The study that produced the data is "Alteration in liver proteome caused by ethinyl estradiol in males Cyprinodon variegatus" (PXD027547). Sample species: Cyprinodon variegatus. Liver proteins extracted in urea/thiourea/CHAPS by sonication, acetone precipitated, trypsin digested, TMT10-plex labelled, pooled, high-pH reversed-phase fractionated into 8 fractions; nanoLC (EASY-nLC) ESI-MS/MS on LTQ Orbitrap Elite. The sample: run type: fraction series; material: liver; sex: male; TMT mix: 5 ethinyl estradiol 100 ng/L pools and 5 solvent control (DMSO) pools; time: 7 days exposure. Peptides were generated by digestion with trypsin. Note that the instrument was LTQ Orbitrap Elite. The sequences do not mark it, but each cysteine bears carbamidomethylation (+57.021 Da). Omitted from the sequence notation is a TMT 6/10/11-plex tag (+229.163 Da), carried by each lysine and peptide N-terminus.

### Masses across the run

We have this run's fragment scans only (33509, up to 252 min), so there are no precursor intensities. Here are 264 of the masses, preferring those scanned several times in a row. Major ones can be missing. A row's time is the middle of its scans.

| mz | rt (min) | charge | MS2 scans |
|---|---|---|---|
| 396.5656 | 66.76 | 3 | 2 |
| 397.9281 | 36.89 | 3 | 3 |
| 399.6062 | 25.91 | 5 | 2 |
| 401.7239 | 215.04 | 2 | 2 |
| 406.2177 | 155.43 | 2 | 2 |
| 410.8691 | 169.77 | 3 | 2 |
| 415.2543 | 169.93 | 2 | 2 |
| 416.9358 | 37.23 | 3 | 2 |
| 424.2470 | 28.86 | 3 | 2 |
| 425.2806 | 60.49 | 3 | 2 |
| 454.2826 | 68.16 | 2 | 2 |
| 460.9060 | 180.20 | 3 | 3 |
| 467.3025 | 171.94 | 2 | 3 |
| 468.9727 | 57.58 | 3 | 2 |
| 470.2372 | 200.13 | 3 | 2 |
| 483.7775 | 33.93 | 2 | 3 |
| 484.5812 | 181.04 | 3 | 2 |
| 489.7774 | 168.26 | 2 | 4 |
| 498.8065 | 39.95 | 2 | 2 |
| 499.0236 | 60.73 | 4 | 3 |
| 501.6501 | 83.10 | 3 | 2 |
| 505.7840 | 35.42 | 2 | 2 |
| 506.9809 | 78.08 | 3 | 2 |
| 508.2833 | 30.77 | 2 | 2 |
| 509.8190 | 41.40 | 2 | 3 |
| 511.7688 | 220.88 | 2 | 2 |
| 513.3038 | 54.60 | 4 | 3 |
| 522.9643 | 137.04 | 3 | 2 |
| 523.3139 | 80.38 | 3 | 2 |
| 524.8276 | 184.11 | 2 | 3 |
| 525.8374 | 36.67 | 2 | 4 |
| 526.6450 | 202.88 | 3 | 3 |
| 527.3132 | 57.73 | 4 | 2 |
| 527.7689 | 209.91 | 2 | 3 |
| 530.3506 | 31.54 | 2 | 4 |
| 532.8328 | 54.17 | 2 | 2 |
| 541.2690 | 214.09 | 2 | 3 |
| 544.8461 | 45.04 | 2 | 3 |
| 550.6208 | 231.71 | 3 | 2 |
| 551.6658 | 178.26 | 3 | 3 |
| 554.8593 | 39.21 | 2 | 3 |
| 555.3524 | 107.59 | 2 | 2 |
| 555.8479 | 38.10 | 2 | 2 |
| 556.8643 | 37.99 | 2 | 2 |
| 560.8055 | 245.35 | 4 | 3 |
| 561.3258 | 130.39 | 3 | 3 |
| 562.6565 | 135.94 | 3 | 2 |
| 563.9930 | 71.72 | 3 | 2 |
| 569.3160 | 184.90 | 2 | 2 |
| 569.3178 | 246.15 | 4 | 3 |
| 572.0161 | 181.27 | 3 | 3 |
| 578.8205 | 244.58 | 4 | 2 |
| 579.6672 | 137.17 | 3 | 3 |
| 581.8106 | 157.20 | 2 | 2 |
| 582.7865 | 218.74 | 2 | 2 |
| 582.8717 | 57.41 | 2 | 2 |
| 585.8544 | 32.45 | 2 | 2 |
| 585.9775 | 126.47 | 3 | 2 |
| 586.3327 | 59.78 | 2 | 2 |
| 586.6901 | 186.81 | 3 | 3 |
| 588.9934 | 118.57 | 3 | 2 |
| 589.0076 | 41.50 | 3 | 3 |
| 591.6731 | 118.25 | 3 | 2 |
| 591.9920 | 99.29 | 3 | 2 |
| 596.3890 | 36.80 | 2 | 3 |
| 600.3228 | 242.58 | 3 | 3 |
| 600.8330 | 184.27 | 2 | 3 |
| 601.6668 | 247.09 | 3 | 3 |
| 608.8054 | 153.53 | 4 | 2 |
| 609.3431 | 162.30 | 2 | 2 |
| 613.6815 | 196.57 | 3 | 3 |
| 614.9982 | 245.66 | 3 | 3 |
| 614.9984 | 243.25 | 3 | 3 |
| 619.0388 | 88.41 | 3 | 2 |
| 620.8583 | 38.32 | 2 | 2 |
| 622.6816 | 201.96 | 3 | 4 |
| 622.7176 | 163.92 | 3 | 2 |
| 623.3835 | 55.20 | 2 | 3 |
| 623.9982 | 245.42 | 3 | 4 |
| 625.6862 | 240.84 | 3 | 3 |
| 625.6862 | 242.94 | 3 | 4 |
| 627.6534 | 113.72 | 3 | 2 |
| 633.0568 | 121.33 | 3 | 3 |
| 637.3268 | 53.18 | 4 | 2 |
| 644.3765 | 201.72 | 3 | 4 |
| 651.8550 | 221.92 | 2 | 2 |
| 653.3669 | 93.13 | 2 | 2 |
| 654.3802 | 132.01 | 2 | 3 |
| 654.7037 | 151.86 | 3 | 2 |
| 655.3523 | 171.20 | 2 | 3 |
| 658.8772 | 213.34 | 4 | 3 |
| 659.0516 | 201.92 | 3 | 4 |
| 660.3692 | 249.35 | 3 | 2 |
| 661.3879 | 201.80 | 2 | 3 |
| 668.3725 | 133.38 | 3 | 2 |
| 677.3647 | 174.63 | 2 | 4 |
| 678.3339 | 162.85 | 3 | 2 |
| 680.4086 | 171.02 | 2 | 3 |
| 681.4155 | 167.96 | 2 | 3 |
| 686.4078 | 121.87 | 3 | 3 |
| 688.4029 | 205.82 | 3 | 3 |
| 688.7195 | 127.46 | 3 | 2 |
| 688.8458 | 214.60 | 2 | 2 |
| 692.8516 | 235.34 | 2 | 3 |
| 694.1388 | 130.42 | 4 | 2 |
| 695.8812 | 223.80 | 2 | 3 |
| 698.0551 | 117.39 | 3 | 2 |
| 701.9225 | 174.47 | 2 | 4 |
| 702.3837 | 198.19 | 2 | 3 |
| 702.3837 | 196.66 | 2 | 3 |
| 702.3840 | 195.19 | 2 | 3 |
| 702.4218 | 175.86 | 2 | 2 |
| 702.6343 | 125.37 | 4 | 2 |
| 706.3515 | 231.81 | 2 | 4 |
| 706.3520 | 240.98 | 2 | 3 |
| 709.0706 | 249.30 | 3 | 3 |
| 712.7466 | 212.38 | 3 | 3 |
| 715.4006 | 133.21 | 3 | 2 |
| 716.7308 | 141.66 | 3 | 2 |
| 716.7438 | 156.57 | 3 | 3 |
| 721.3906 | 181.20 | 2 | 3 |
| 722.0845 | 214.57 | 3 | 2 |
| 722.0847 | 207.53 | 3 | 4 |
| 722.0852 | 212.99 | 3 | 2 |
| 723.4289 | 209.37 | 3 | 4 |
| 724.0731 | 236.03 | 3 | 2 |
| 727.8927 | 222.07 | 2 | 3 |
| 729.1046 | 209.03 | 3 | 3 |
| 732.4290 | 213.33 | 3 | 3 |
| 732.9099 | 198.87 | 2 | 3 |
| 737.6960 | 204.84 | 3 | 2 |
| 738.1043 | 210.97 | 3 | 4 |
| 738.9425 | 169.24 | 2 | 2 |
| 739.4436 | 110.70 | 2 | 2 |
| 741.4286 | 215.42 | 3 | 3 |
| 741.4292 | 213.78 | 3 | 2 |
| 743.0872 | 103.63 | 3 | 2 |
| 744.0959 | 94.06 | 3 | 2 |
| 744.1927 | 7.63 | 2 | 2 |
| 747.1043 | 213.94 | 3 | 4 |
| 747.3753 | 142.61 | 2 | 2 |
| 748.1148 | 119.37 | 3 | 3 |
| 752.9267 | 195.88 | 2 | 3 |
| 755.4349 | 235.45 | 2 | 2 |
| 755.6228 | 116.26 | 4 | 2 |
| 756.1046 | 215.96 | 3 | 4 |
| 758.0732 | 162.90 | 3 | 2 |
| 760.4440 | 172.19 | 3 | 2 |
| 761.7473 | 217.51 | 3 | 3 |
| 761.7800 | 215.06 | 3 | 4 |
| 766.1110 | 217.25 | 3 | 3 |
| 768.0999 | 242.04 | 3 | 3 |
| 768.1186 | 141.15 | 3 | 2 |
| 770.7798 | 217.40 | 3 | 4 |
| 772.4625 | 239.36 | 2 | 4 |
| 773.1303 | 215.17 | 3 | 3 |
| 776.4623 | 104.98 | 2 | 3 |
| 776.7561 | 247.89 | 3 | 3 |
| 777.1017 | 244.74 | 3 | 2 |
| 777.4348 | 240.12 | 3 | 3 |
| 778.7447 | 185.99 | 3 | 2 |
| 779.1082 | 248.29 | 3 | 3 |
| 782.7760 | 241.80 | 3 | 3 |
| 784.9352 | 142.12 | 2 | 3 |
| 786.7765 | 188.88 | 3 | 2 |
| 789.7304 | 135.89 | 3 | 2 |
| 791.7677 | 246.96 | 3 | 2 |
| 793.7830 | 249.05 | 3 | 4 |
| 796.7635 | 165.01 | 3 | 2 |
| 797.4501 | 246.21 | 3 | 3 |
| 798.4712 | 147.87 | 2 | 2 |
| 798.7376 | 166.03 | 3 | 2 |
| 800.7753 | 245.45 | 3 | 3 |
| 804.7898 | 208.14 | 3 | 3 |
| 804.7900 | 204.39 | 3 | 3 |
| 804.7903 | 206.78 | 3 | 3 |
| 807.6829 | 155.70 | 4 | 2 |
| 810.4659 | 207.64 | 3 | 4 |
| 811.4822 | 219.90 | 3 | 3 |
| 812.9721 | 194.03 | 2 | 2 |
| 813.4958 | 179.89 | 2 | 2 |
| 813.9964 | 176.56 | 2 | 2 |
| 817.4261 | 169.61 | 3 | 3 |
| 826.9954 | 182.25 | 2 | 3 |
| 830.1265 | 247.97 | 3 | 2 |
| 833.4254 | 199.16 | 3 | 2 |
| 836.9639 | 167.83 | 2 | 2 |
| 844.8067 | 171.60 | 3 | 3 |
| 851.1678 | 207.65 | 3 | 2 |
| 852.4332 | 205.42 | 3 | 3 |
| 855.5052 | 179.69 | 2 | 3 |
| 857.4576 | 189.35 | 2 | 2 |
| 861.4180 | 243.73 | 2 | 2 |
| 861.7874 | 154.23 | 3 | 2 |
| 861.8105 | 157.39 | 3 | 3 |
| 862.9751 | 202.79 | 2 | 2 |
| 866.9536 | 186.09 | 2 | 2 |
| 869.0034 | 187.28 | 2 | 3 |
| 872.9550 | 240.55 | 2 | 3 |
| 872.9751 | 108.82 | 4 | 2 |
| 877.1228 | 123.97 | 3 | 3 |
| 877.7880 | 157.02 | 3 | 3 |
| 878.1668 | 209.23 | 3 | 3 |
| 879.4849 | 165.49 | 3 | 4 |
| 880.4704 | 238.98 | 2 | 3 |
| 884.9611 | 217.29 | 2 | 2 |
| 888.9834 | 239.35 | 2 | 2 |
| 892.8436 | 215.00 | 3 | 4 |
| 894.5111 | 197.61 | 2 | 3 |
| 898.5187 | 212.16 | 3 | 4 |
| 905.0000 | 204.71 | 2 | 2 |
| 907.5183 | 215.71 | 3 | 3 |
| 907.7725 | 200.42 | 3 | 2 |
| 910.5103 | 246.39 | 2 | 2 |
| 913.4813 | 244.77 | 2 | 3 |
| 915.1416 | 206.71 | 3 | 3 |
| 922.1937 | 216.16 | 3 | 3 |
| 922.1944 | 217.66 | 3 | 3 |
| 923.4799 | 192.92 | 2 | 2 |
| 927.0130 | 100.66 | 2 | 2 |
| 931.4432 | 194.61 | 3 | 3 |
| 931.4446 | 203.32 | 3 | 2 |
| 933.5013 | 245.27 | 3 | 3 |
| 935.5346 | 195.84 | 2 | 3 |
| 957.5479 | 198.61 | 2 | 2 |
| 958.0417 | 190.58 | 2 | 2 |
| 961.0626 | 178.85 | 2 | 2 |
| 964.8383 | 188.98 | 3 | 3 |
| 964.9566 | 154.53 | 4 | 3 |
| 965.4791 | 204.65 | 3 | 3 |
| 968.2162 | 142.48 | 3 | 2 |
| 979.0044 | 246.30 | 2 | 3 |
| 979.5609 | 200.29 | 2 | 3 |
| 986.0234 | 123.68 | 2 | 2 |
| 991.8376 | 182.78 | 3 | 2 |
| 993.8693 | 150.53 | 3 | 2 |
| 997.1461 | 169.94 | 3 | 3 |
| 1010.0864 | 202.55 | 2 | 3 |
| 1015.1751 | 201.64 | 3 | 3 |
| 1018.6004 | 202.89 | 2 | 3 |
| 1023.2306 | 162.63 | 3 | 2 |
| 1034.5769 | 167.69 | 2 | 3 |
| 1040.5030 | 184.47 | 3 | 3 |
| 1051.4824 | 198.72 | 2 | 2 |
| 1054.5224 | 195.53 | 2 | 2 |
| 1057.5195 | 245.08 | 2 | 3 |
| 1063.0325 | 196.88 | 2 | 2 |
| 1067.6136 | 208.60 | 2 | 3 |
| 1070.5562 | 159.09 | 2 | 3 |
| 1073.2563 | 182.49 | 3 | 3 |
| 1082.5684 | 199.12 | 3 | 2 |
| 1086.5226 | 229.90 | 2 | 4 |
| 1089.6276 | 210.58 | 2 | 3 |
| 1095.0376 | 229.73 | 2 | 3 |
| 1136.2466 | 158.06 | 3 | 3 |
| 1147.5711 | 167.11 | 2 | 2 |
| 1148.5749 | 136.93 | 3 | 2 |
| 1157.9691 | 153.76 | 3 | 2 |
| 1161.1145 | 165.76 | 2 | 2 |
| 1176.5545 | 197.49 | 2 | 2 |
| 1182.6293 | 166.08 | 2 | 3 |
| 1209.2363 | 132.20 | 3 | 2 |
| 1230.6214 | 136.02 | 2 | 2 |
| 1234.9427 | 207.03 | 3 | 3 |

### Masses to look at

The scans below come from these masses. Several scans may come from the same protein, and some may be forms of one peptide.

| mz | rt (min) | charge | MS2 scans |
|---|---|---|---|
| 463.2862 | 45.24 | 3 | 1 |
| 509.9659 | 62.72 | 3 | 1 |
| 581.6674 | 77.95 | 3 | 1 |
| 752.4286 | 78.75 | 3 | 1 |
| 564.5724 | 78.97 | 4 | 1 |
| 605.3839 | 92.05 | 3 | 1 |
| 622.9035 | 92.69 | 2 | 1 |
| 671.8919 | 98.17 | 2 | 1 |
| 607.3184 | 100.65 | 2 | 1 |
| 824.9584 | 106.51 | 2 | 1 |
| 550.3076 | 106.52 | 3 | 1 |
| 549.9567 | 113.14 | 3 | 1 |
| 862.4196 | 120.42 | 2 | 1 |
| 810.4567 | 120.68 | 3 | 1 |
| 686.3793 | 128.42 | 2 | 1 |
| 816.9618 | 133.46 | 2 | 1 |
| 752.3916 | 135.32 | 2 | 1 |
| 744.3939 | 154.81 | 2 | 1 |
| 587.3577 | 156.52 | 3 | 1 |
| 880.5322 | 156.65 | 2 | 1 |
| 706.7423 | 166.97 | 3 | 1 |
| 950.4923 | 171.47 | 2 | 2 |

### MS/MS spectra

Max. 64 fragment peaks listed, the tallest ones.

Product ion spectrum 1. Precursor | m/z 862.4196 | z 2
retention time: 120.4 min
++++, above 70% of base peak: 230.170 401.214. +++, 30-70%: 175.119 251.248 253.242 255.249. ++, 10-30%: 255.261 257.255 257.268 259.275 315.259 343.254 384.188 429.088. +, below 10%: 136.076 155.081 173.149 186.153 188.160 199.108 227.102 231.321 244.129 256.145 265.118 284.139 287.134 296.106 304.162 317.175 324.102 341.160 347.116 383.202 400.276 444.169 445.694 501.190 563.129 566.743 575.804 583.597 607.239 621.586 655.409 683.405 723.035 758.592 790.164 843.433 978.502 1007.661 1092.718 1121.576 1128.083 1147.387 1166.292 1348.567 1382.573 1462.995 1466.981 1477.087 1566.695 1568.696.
Proposed sequence: IGPWCYTTDPER, 99%
Ions assigned: immonium Y (136.076), y1+ (175.119), whole tag (230.170), y2-NH3+ (287.134), y2+ (304.162), a1+ (315.259), internal GPW (341.160), b1+ (343.254), y3-H2O+ (383.202), y3-NH3+ (384.188), b2+ (400.276), y3+ (401.214), internal PWC (444.169), internal GPWC (501.190), a4+ (655.409), b4+ (683.405), b5+ (843.433)

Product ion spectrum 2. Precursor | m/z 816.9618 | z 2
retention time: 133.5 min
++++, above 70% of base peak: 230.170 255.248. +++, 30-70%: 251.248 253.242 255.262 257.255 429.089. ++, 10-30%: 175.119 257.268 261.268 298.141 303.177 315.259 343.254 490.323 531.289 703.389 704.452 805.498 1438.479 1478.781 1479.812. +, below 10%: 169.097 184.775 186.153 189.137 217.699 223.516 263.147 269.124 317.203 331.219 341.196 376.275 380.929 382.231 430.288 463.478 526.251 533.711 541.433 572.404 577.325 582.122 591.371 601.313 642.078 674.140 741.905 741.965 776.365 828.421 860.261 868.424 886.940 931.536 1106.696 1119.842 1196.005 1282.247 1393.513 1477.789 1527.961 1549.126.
Proposed sequence: IFTLTPAEVEQR, 99%
Ions assigned: y1+ (175.119), whole tag (230.170), y2+ (303.177), a1+ (315.259), b1+ (343.254), b2+ (490.323), y4+ (531.289), b3+ (591.371), b4+ (704.452), b5+ (805.498), y7+ (828.421)

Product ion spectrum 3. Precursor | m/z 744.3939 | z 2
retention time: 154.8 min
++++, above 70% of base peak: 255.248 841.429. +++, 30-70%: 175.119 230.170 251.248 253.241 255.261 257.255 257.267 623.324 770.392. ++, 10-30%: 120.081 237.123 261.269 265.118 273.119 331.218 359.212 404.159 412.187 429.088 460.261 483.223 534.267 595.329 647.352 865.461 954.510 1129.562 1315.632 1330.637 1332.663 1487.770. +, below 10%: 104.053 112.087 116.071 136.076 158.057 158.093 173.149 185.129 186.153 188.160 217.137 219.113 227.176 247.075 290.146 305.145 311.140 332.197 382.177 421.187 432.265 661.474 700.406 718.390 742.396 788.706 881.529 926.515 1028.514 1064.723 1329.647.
Proposed sequence: ETYFAILMDR, 99%
Ions assigned: immonium M (104.053), immonium R-NH3 (112.087), immonium F (120.081), immonium Y (136.076), y1-NH3+ (158.093), y1+ (175.119), internal AI (185.129), internal FA (219.113), internal IL (227.176), whole tag (230.170), internal TY-CO (237.123), internal MD (247.075), internal TY (265.118), y2-NH3+ (273.119), y2+ (290.146), internal YF (311.140), a1+ (331.218), internal FAI (332.197), b1+ (359.212), internal YFA (382.177), y3-NH3+ (404.159), internal TYF (412.187), y3+ (421.187), a2+ (432.265), b2+ (460.261), internal TYFA (483.223), y4+ (534.267), a3+ (595.329), b3+ (623.324), y5+ (647.352), y6+ (718.390), a4+ (742.396), b4+ (770.392), b5+ (841.429), y7+ (865.461), a6+ (926.515), b6+ (954.510), y8+ (1028.514), y9+ (1129.562), precursor+ (1487.770)

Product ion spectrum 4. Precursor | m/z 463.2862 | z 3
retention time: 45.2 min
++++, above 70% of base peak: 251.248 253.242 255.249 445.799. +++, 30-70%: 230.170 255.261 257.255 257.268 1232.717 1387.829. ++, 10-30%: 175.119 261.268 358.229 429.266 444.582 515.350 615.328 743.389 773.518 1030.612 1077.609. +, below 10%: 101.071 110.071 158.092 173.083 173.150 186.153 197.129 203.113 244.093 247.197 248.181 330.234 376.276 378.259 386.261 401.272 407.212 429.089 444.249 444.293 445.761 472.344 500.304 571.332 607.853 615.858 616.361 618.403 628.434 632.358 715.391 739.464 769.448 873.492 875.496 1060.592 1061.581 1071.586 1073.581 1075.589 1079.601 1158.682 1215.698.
Proposed sequence: QAADQIKR, 99%
Ions assigned: immonium Q (101.071), y1-NH3+ (158.092), y1+ (175.119), whole tag (230.170), a1+ (330.234), b1+ (358.229), a2+ (401.272), b2+ (429.266), b3+ (500.304), y2-NH3+ (515.350), b4+ (615.328), y3-NH3+ (628.434), a5+ (715.391), b5+ (743.389), y4+ (773.518), y7+ (1030.612)

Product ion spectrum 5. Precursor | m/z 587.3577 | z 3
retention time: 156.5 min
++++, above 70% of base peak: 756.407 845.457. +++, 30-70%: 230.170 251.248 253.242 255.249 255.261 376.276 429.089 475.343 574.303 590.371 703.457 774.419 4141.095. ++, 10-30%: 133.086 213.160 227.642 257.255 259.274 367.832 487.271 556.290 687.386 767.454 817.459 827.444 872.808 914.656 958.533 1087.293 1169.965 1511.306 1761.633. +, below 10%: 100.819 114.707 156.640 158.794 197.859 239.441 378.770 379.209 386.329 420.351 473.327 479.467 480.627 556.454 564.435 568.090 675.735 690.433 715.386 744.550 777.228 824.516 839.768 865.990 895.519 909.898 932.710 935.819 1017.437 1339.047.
Proposed sequence: GAESLSALVLDVK, 99%
Ions assigned: internal LV (213.160), whole tag (230.170), y1+ (376.276), y2+ (475.343), b3+ (487.271), b4-H2O+ (556.290), b4+ (574.303), y3+ (590.371), b5+ (687.386), y4+ (703.457), b6-H2O+ (756.407), b6+ (774.419), a7+ (817.459), b7-H2O+ (827.444), b7+ (845.457), b8+ (958.533)

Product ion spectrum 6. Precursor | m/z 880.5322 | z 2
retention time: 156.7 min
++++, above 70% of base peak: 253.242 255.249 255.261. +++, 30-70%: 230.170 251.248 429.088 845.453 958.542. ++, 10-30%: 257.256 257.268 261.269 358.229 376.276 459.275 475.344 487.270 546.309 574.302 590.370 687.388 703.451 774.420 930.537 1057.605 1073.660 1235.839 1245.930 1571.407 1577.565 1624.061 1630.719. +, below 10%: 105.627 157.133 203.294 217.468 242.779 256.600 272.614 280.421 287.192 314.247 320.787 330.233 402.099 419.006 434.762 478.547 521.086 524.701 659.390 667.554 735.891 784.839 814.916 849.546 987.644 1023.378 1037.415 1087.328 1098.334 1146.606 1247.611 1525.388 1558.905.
Same neutral mass as scan 5, at another charge and at about the same time. Shared peaks include scan 5's b5+, b6+, b7+, b8+, y1+, y2+, y3+ and y4+.
Proposed sequence: GAESLSALVLDVK, 99%
Ions assigned: whole tag (230.170), b1+ (287.192), a2+ (330.233), b2+ (358.229), y1+ (376.276), a3+ (459.275), y2+ (475.344), b3+ (487.270), a4+ (546.309), b4+ (574.302), y3+ (590.370), a5+ (659.390), b5+ (687.388), y4+ (703.451), b6+ (774.420), b7+ (845.453), b8+ (958.542), b9+ (1057.605)

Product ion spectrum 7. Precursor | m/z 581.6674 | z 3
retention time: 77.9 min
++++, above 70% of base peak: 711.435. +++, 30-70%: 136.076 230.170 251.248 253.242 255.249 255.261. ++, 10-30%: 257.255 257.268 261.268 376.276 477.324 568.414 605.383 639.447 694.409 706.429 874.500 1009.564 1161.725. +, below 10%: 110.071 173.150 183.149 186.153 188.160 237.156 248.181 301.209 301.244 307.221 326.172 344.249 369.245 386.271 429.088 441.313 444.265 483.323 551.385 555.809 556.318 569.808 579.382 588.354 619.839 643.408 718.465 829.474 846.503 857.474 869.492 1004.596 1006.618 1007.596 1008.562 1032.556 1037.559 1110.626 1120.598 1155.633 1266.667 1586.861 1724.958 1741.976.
Proposed sequence: RPIDYYTQTK, 99%
Ions assigned: immonium Y (136.076), whole tag (230.170), internal PID (326.172), y1+ (376.276), b1+ (386.271), y2+ (477.324), b2+ (483.323), a3+ (568.414), b7++ (569.808), b3-NH3+ (579.382), y3-NH3+ (588.354), y3+ (605.383), b4-NH3+ (694.409), y4+ (706.429), b4+ (711.435), a5+ (846.503), b5-NH3+ (857.474), y5+ (869.492), b5+ (874.500), a6+ (1009.564), y6+ (1032.556), b6+ (1037.559), b7-H2O+ (1120.598), b8+ (1266.667)

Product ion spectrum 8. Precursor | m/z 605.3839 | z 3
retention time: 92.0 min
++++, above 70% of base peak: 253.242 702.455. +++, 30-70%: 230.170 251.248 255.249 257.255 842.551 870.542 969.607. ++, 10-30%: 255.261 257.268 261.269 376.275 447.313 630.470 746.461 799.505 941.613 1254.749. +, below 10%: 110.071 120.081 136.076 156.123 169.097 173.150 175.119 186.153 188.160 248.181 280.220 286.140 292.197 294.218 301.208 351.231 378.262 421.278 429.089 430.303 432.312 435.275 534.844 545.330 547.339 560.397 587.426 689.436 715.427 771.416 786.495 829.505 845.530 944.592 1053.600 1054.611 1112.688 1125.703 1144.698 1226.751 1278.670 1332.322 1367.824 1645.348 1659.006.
Proposed sequence: KDPAVVGELAK, 99%
Ions assigned: whole tag (230.170), internal VGE (286.140), b1++ (294.218), y1+ (376.275), y2+ (447.313), b6++ (534.844), y3+ (560.397), b1+ (587.426), y4+ (689.436), b2+ (702.455), y5+ (746.461), b3+ (799.505), a4+ (842.551), y6+ (845.530), b4+ (870.542), a5+ (941.613), y7+ (944.592), b5+ (969.607), y9+ (1112.688), b7+ (1125.703), a8+ (1226.751), b8+ (1254.749), b9+ (1367.824)

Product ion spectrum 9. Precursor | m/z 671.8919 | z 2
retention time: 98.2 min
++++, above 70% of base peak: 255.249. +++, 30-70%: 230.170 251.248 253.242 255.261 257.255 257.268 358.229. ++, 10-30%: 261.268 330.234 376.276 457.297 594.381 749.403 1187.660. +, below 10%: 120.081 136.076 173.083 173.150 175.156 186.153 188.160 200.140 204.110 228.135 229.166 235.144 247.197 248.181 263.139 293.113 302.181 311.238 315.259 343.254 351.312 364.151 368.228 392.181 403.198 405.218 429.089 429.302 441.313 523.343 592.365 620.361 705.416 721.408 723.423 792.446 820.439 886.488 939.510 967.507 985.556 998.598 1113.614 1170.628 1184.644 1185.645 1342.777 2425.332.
Proposed sequence: QVYEAFK, 99%
Ions assigned: immonium F (120.081), immonium Y (136.076), whole tag (230.170), a1+ (330.234), b1+ (358.229), internal YEA (364.151), y1+ (376.276), internal VYE (392.181), a2+ (429.302), b2+ (457.297), y2+ (523.343), a3+ (592.365), y3+ (594.381), b3+ (620.361), y4-H2O+ (705.416), a4+ (721.408), y4+ (723.423), b4+ (749.403), a5+ (792.446), b5+ (820.439), y5+ (886.488), a6+ (939.510), b6+ (967.507), y6+ (985.556), precursor+ (1342.777)

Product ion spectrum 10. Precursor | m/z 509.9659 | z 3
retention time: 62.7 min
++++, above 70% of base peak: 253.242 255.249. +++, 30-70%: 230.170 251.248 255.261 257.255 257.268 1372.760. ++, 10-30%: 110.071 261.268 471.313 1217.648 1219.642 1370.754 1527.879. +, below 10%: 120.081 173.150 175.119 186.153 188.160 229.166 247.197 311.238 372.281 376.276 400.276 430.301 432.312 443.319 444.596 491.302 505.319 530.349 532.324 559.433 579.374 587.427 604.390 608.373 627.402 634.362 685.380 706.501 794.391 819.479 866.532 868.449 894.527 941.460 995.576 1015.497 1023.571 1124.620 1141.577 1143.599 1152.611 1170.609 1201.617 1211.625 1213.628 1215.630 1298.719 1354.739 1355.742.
Proposed sequence: GLAHTGGTLDK, 90%
Ions assigned: immonium H (110.071), whole tag (230.170), a2+ (372.281), y1+ (376.276), b2+ (400.276), a3+ (443.319), b3+ (471.313), y2+ (491.302), y3+ (604.390), b4+ (608.373), y6+ (819.479), a10+ (1124.620), b10+ (1152.611)

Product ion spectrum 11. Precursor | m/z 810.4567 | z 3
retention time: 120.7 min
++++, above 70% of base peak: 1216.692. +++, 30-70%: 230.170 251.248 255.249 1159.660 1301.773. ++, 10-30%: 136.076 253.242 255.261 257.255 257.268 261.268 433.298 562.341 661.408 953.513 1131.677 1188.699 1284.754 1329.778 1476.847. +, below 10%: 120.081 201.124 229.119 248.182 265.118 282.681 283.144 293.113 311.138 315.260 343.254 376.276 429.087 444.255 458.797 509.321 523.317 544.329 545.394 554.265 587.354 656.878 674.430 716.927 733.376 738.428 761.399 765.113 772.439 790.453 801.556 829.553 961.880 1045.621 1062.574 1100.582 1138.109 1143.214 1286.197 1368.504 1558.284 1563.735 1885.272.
Proposed sequence: IKESENGIFYEVEGK, 99%
Ions assigned: immonium F (120.081), immonium Y (136.076), internal EV-CO (201.124), internal EV (229.119), whole tag (230.170), internal YE-CO (265.118), internal FY-CO (283.144), internal YE (293.113), internal FY (311.138), a1+ (315.260), b1+ (343.254), y1+ (376.276), y2+ (433.298), b4++ (458.797), b5++ (523.317), y3-H2O+ (544.329), y3+ (562.341), b8-NH3++ (656.878), y4+ (661.408), y5-H2O+ (772.439), y5+ (790.453), a3+ (801.556), b3+ (829.553), y6+ (953.513), b5+ (1045.621), y7+ (1100.582), a7+ (1188.699), b7+ (1216.692), b8+ (1329.778), b9+ (1476.847)

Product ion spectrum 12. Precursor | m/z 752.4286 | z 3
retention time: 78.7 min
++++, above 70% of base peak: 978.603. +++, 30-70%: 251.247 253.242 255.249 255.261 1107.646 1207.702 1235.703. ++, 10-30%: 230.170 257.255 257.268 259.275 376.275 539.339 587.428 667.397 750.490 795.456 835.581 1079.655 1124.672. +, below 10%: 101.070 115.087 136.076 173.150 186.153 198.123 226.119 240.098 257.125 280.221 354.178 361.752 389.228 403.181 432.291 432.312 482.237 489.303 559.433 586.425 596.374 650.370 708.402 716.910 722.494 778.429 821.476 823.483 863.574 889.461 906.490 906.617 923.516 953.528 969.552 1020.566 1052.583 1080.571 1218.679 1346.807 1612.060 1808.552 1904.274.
Proposed sequence: KYIDEQPQQQYK, 99%
Ions assigned: immonium Q (101.070), immonium Y (136.076), internal QP-CO (198.123), internal QP (226.119), whole tag (230.170), internal QQ (257.125), internal QPQ (354.178), y1+ (376.275), b3++ (432.291), internal QPQQ (482.237), y2+ (539.339), a1+ (559.433), b1+ (587.428), y3-NH3+ (650.370), y3+ (667.397), a2+ (722.494), b2+ (750.490), y4-NH3+ (778.429), y4+ (795.456), a3+ (835.581), b3+ (863.574), y5-NH3+ (906.490), y5+ (923.516), b4+ (978.603), y6+ (1020.566), a5+ (1079.655), b5+ (1107.646), a6+ (1207.702), b6-NH3+ (1218.679), b6+ (1235.703)

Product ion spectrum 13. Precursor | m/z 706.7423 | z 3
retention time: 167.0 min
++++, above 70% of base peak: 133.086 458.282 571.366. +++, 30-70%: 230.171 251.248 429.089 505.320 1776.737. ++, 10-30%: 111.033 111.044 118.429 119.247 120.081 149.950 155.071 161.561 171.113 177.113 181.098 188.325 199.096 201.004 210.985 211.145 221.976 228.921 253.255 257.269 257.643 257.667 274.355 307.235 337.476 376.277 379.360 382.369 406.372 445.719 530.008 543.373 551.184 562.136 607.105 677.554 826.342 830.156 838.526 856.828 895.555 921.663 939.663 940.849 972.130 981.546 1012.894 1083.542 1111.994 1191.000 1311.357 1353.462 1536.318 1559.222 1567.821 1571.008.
Proposed sequence: LDLPLGTPTFESIEK, 75%
Ions assigned: immonium F (120.081), whole tag (230.171), y1+ (376.277), b2+ (458.282), y2+ (505.320), a3+ (543.373), b3+ (571.366), b6+ (838.526), y6+ (981.546)

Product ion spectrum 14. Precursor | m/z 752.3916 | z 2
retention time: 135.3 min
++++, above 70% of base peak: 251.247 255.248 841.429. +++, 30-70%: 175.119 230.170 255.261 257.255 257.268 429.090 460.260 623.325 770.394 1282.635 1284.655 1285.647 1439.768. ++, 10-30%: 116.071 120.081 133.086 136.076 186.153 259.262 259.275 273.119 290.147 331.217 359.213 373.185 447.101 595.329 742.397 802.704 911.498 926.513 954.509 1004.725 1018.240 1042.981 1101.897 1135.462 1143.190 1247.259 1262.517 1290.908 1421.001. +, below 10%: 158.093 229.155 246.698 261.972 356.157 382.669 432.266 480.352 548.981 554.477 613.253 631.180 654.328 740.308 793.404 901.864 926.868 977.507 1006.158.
Relative to scan 3, this peptide measures about 16.00 Da heavier. Recurring here: that scan's b1+, b2+, b3+, b4+, b5+, b6+, y1+ and y2+.
Proposed sequence: ETYFAILM(ox)DR, 99%
Ions assigned: immonium F (120.081), immonium Y (136.076), y1-NH3+ (158.093), y1+ (175.119), whole tag (230.170), y2-NH3+ (273.119), y2+ (290.147), a1+ (331.217), b1+ (359.213), y3-CH4SO+ (373.185), a2+ (432.266), b2+ (460.260), a3+ (595.329), b3+ (623.325), a4+ (742.397), b4+ (770.394), b5+ (841.429), a6+ (926.513), b6+ (954.509)

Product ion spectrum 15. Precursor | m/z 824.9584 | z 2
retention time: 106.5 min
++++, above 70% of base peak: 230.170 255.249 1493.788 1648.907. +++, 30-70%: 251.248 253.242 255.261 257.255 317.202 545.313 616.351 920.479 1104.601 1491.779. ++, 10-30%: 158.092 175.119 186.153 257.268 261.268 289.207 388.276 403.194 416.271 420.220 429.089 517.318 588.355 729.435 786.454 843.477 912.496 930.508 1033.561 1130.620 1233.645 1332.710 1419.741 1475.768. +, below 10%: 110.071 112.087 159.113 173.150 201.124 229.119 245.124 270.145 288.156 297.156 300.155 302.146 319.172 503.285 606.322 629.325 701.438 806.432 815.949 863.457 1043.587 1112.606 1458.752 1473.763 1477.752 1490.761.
Proposed sequence: SVEALGGSLSVTGSR, 99%
Ions assigned: immonium R-NH3 (112.087), y1-NH3+ (158.092), y1+ (175.119), internal SL (201.124), internal VE (229.119), whole tag (230.170), y2-NH3+ (245.124), internal SLS-H2O (270.145), internal SLS (288.156), a1+ (289.207), internal VEA (300.155), y3-NH3+ (302.146), b1+ (317.202), y3+ (319.172), a2+ (388.276), y4-NH3+ (403.194), b2+ (416.271), y4+ (420.220), a3+ (517.318), b3+ (545.313), a4+ (588.355), y6+ (606.322), b4+ (616.351), a5+ (701.438), b5+ (729.435), b6+ (786.454), y8+ (806.432), precursor-H2O++ (815.949), b7+ (843.477), y9+ (863.457), b8-H2O+ (912.496), y10+ (920.479), b8+ (930.508), y11+ (1033.561), b9+ (1043.587), y12+ (1104.601), b10-H2O+ (1112.606), b10+ (1130.620), y13+ (1233.645), y14+ (1332.710), precursor+ (1648.907)

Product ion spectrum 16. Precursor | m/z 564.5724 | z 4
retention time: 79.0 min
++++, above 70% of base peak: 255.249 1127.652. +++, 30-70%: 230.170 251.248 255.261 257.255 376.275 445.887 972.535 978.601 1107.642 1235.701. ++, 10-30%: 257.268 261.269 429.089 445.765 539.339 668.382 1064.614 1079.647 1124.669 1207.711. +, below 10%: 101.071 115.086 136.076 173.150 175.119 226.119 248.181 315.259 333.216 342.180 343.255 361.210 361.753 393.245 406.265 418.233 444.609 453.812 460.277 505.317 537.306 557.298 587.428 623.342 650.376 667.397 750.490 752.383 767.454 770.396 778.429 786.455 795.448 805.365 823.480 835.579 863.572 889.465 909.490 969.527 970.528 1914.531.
The same neutral mass as scan 12, in a different charge state and at about the same time. The peaks in common include that scan's b3+, b4+, b5+, b6+, y1+, y2+, y3+ and y4+.
Proposed sequence: KYIDEQPQQQYK, 99%
Ions assigned: immonium Q (101.071), immonium Y (136.076), whole tag (230.170), y1+ (376.275), y2+ (539.339), b1+ (587.428), y3-NH3+ (650.376), y3+ (667.397), b2+ (750.490), y4-NH3+ (778.429), y4+ (795.448), a3+ (835.579), b3+ (863.572), b4+ (978.601), a5+ (1079.647), b5+ (1107.642), a6+ (1207.711), b6+ (1235.701)

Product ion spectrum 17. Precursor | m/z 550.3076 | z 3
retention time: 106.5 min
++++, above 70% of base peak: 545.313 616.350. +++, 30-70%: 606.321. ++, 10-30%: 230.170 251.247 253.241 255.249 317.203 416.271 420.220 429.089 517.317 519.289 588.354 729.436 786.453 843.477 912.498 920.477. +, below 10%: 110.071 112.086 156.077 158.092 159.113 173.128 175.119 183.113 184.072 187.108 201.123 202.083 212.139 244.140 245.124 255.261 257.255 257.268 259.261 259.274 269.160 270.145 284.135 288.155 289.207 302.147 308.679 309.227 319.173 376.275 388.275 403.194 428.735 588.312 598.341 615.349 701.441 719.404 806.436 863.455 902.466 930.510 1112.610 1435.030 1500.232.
Same neutral mass as scan 15, in a different charge state and at about the same time. Recurring here: that scan's b8+, y1+, y3+, y4+, y6+, y8+, y9+ and y10+.
Proposed sequence: SVEALGGSLSVTGSR, 99%
Ions assigned: immonium R-NH3 (112.086), y1-NH3+ (158.092), internal SV-CO (159.113), internal SL-CO (173.128), y1+ (175.119), internal SL-H2O (183.113), internal GGS-H2O (184.072), internal SV (187.108), internal SL (201.123), internal GGS (202.083), whole tag (230.170), y2-H2O+ (244.140), y2-NH3+ (245.124), internal SLS-H2O (270.145), internal SLS (288.155), a1+ (289.207), y3-NH3+ (302.147), b1+ (317.203), y3+ (319.173), a2+ (388.275), y4-NH3+ (403.194), b2+ (416.271), y4+ (420.220), a3+ (517.317), y5+ (519.289), b3+ (545.313), y6-H2O+ (588.312), a4+ (588.354), b4-H2O+ (598.341), y6+ (606.321), b4+ (616.350), a5+ (701.441), y7+ (719.404), b5+ (729.436), b6+ (786.453), y8+ (806.436), b7+ (843.477), y9+ (863.455), y10-H2O+ (902.466), b8-H2O+ (912.498), y10+ (920.477), b8+ (930.510), b10-H2O+ (1112.610)

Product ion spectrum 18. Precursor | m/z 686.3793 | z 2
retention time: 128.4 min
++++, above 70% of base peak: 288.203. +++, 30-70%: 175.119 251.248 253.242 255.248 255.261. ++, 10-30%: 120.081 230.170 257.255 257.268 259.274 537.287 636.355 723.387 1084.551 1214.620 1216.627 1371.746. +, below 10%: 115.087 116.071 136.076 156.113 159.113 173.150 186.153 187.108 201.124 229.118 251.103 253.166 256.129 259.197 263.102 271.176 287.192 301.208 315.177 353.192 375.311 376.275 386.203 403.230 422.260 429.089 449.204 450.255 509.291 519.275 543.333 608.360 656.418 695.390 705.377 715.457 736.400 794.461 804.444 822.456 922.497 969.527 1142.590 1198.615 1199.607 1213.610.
Proposed sequence: GYSVSVFDIR, 99%
Ions assigned: immonium F (120.081), immonium Y (136.076), internal SV-CO (159.113), y1+ (175.119), internal SV (187.108), internal DI-CO (201.124), internal DI (229.118), whole tag (230.170), internal YS (251.103), a1+ (259.197), internal FD (263.102), y2-NH3+ (271.176), b1+ (287.192), y2+ (288.203), y3-NH3+ (386.203), y3+ (403.230), a2+ (422.260), internal SVFD (449.204), b2+ (450.255), a3+ (509.291), b3-H2O+ (519.275), b3+ (537.287), a4+ (608.360), b4+ (636.355), a5+ (695.390), b5-H2O+ (705.377), b5+ (723.387), y6+ (736.400), a6+ (794.461), b6-H2O+ (804.444), b6+ (822.456), y8+ (922.497), b7+ (969.527), b8+ (1084.551), precursor+ (1371.746)

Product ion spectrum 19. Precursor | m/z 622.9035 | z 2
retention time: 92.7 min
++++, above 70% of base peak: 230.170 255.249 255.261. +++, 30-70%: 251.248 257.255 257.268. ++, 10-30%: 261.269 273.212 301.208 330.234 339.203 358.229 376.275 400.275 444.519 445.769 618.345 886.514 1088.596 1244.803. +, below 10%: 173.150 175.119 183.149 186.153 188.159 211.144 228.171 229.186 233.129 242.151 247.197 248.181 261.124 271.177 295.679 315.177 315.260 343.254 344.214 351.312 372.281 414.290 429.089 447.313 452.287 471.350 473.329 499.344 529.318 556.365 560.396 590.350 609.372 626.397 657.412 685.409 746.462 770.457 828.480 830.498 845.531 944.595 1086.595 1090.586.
Against scan 8, the neutral mass is about 569.34 Da lighter. Shared peaks include that scan's y1+, y2+, y3+, y5+, y6+ and y7+. Moved by the same mass: that scan's b4+ to 301.208 (b1+ here), b5+ to 400.275 (b2+ here), b7+ to 556.365 (b4+ here), b8+ to 685.409 (b5+ here).
Proposed sequence: AVVGELAK, 85%
Ions assigned: whole tag (230.170), a1+ (273.212), b1+ (301.208), a2+ (372.281), y1+ (376.275), b2+ (400.275), y2+ (447.313), a3+ (471.350), b3+ (499.344), b4+ (556.365), y3+ (560.396), a5+ (657.412), b5+ (685.409), y5+ (746.462), y6+ (845.531), y7+ (944.595), precursor+ (1244.803)

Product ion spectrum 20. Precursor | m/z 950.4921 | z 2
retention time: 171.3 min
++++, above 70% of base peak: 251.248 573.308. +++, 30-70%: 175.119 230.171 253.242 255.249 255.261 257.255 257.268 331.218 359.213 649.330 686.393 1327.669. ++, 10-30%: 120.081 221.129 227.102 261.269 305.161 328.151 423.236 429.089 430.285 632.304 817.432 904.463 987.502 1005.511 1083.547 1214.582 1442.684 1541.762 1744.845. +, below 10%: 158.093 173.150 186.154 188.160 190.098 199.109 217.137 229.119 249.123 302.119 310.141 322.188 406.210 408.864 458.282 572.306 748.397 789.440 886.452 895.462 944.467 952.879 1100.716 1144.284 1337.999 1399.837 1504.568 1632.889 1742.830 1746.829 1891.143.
Proposed sequence: EVDLMSTFVPETFR, 99%
Ions assigned: immonium F (120.081), y1-NH3+ (158.093), y1+ (175.119), internal PE-CO (199.109), internal TF-CO (221.129), internal PE (227.102), internal DL (229.119), whole tag (230.171), internal TF (249.123), y2-NH3+ (305.161), internal PET-H2O (310.141), y2+ (322.188), internal PET (328.151), a1+ (331.218), b1+ (359.213), y3-NH3+ (406.210), y3+ (423.236), a2+ (430.285), b2+ (458.282), b3+ (573.308), y5-NH3+ (632.304), y5+ (649.330), b4+ (686.393), y6+ (748.397), a5+ (789.440), b5+ (817.432), b6-H2O+ (886.452), y7+ (895.462), b6+ (904.463), b7-H2O+ (987.502), b7+ (1005.511), y9+ (1083.547), y10+ (1214.582), y11+ (1327.669), y12+ (1442.684), y13+ (1541.762)

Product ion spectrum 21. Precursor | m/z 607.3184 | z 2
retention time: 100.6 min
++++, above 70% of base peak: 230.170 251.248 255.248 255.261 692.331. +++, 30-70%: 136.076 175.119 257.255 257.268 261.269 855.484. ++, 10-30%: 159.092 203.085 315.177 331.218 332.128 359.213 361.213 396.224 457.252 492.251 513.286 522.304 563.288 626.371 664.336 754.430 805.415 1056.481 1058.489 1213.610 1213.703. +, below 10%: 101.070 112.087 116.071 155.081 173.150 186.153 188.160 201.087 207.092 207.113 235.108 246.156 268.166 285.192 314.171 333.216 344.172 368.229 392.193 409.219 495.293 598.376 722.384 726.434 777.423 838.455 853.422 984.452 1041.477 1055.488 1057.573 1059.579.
Proposed sequence: MMAEIYAR, 99%
Ions assigned: immonium R-NH3 (112.087), immonium Y (136.076), y1+ (175.119), whole tag (230.170), y2+ (246.156), internal AEI (314.171), internal MAE (332.128), a1+ (333.216), b1+ (361.213), y3-NH3+ (392.193), y3+ (409.219), b2+ (492.251), y4+ (522.304), b3+ (563.288), a4+ (664.336), b4+ (692.331), y6+ (722.384), a5+ (777.423), b5+ (805.415), y7+ (853.422)
Probable second peptide in the scan: EPGLQVWR/2 at m/z 607.35, with b3+ (513.286), b4+ (626.371), b5+ (754.430), y7+ (855.484)

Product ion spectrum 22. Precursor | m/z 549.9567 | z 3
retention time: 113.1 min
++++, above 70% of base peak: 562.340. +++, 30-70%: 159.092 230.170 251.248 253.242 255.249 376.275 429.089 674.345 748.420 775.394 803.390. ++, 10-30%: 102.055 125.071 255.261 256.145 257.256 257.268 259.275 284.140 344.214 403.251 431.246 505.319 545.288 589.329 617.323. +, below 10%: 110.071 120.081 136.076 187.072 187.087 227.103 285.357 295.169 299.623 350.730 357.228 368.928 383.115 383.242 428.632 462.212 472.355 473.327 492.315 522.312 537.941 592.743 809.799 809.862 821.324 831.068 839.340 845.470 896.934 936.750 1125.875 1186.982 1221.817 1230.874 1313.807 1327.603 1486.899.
Proposed sequence: NSWGEPWGEK, 99%
Ions assigned: immonium E (102.055), immonium W (159.092), internal GE (187.072), internal EP (227.103), whole tag (230.170), internal PW-CO (256.145), internal PW (284.140), b1+ (344.214), y1+ (376.275), a2+ (403.251), b2+ (431.246), y2+ (505.319), y3+ (562.340), a3+ (589.329), b3+ (617.323), b4+ (674.345), y4+ (748.420), a5+ (775.394), b5+ (803.390), y5+ (845.470)

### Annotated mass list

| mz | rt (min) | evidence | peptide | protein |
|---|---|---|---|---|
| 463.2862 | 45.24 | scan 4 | QAADQIKR | SUCLG2 |
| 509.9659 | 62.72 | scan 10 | GLAHTGGTLDK | Thymidine phosphorylase (A0A3Q2EFP3) |
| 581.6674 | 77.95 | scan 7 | RPIDYYTQTK | Sterol-4-alpha-carboxylate 3-dehydrogenase, decarboxylating (A0A3Q2DGS9) |
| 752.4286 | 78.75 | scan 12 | KYIDEQPQQQYK | Protein NATD1 (A0A3Q2G7Z1) |
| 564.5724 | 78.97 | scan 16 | KYIDEQPQQQYK | Protein NATD1 (A0A3Q2G7Z1) |
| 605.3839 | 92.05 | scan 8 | KDPAVVGELAK | SUCLG2 |
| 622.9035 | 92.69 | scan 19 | AVVGELAK | SUCLG2 |
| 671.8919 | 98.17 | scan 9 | QVYEAFK | SUCLG2 |
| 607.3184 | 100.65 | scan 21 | MMAEIYAR | Cathepsin Z (A0A3Q2CNV9) |
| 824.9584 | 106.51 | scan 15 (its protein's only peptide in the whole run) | SVEALGGSLSVTGSR | Ubiquinol-cytochrome c reductase core protein 2a (A0A3Q2G269) (rests on one peptide) |
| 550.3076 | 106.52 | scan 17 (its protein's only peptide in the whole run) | SVEALGGSLSVTGSR | Ubiquinol-cytochrome c reductase core protein 2a (A0A3Q2G269) (rests on one peptide) |
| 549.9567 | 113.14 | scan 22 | NSWGEPWGEK | Cathepsin Z (A0A3Q2CNV9) |
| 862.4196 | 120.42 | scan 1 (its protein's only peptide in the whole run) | IGPWCYTTDPER | Macrophage stimulating 1 (A0A3Q2DW28) (rests on one peptide) |
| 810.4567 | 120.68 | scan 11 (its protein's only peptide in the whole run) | IKESENGIFYEVEGK | Translationally-controlled tumor protein homolog (A0A3Q2D464) (rests on one peptide) |
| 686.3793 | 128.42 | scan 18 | GYSVSVFDIR | Sterol-4-alpha-carboxylate 3-dehydrogenase, decarboxylating (A0A3Q2DGS9) |
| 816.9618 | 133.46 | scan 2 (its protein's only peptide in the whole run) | IFTLTPAEVEQR | Sorting nexin-17 (A0A3Q2EL19) (rests on one peptide) |
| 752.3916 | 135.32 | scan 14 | ETYFAILM(ox)DR | SUCLG2 |
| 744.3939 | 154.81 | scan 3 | ETYFAILMDR | SUCLG2 |
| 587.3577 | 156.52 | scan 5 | GAESLSALVLDVK | Thymidine phosphorylase (A0A3Q2EFP3) |
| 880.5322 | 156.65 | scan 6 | GAESLSALVLDVK | Thymidine phosphorylase (A0A3Q2EFP3) |
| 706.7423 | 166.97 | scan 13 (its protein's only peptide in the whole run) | LDLPLGTPTFESIEK (uncertain) | Plasminogen receptor, C-terminal lysine transmembrane protein (A0A3Q2CWQ9), if the peptide is right (rests on one peptide) |
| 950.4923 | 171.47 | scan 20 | EVDLMSTFVPETFR | Protein NATD1 (A0A3Q2G7Z1) |

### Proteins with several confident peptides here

- Scans 3, 4, 8, 9, 14 and 19: 5 peptides of Succinate--CoA ligase [GDP-forming] subunit beta, mitochondrial (SUCLG2, A0A3Q2C7K3). These scans cover residues 108-118, 151-160, 220-227 and 341-347 of its 431 residues.
- Scans 5, 6 and 10: 2 peptides of Thymidine phosphorylase (A0A3Q2EFP3). These scans cover residues 115-125 and 191-203 of its 449 residues.
- Scans 7 and 18: 2 peptides of Sterol-4-alpha-carboxylate 3-dehydrogenase, decarboxylating (A0A3Q2DGS9). These scans cover residues 57-66 and 163-172 of its 369 residues.
- Scans 12, 16 and 20: 2 peptides of Protein NATD1 (A0A3Q2G7Z1). These scans cover residues 68-81 and 113-124 of its 129 residues.
- Scans 21 and 22: 2 peptides of Cathepsin Z (A0A3Q2CNV9). These scans cover residues 191-198 and 250-259 of its 297 residues.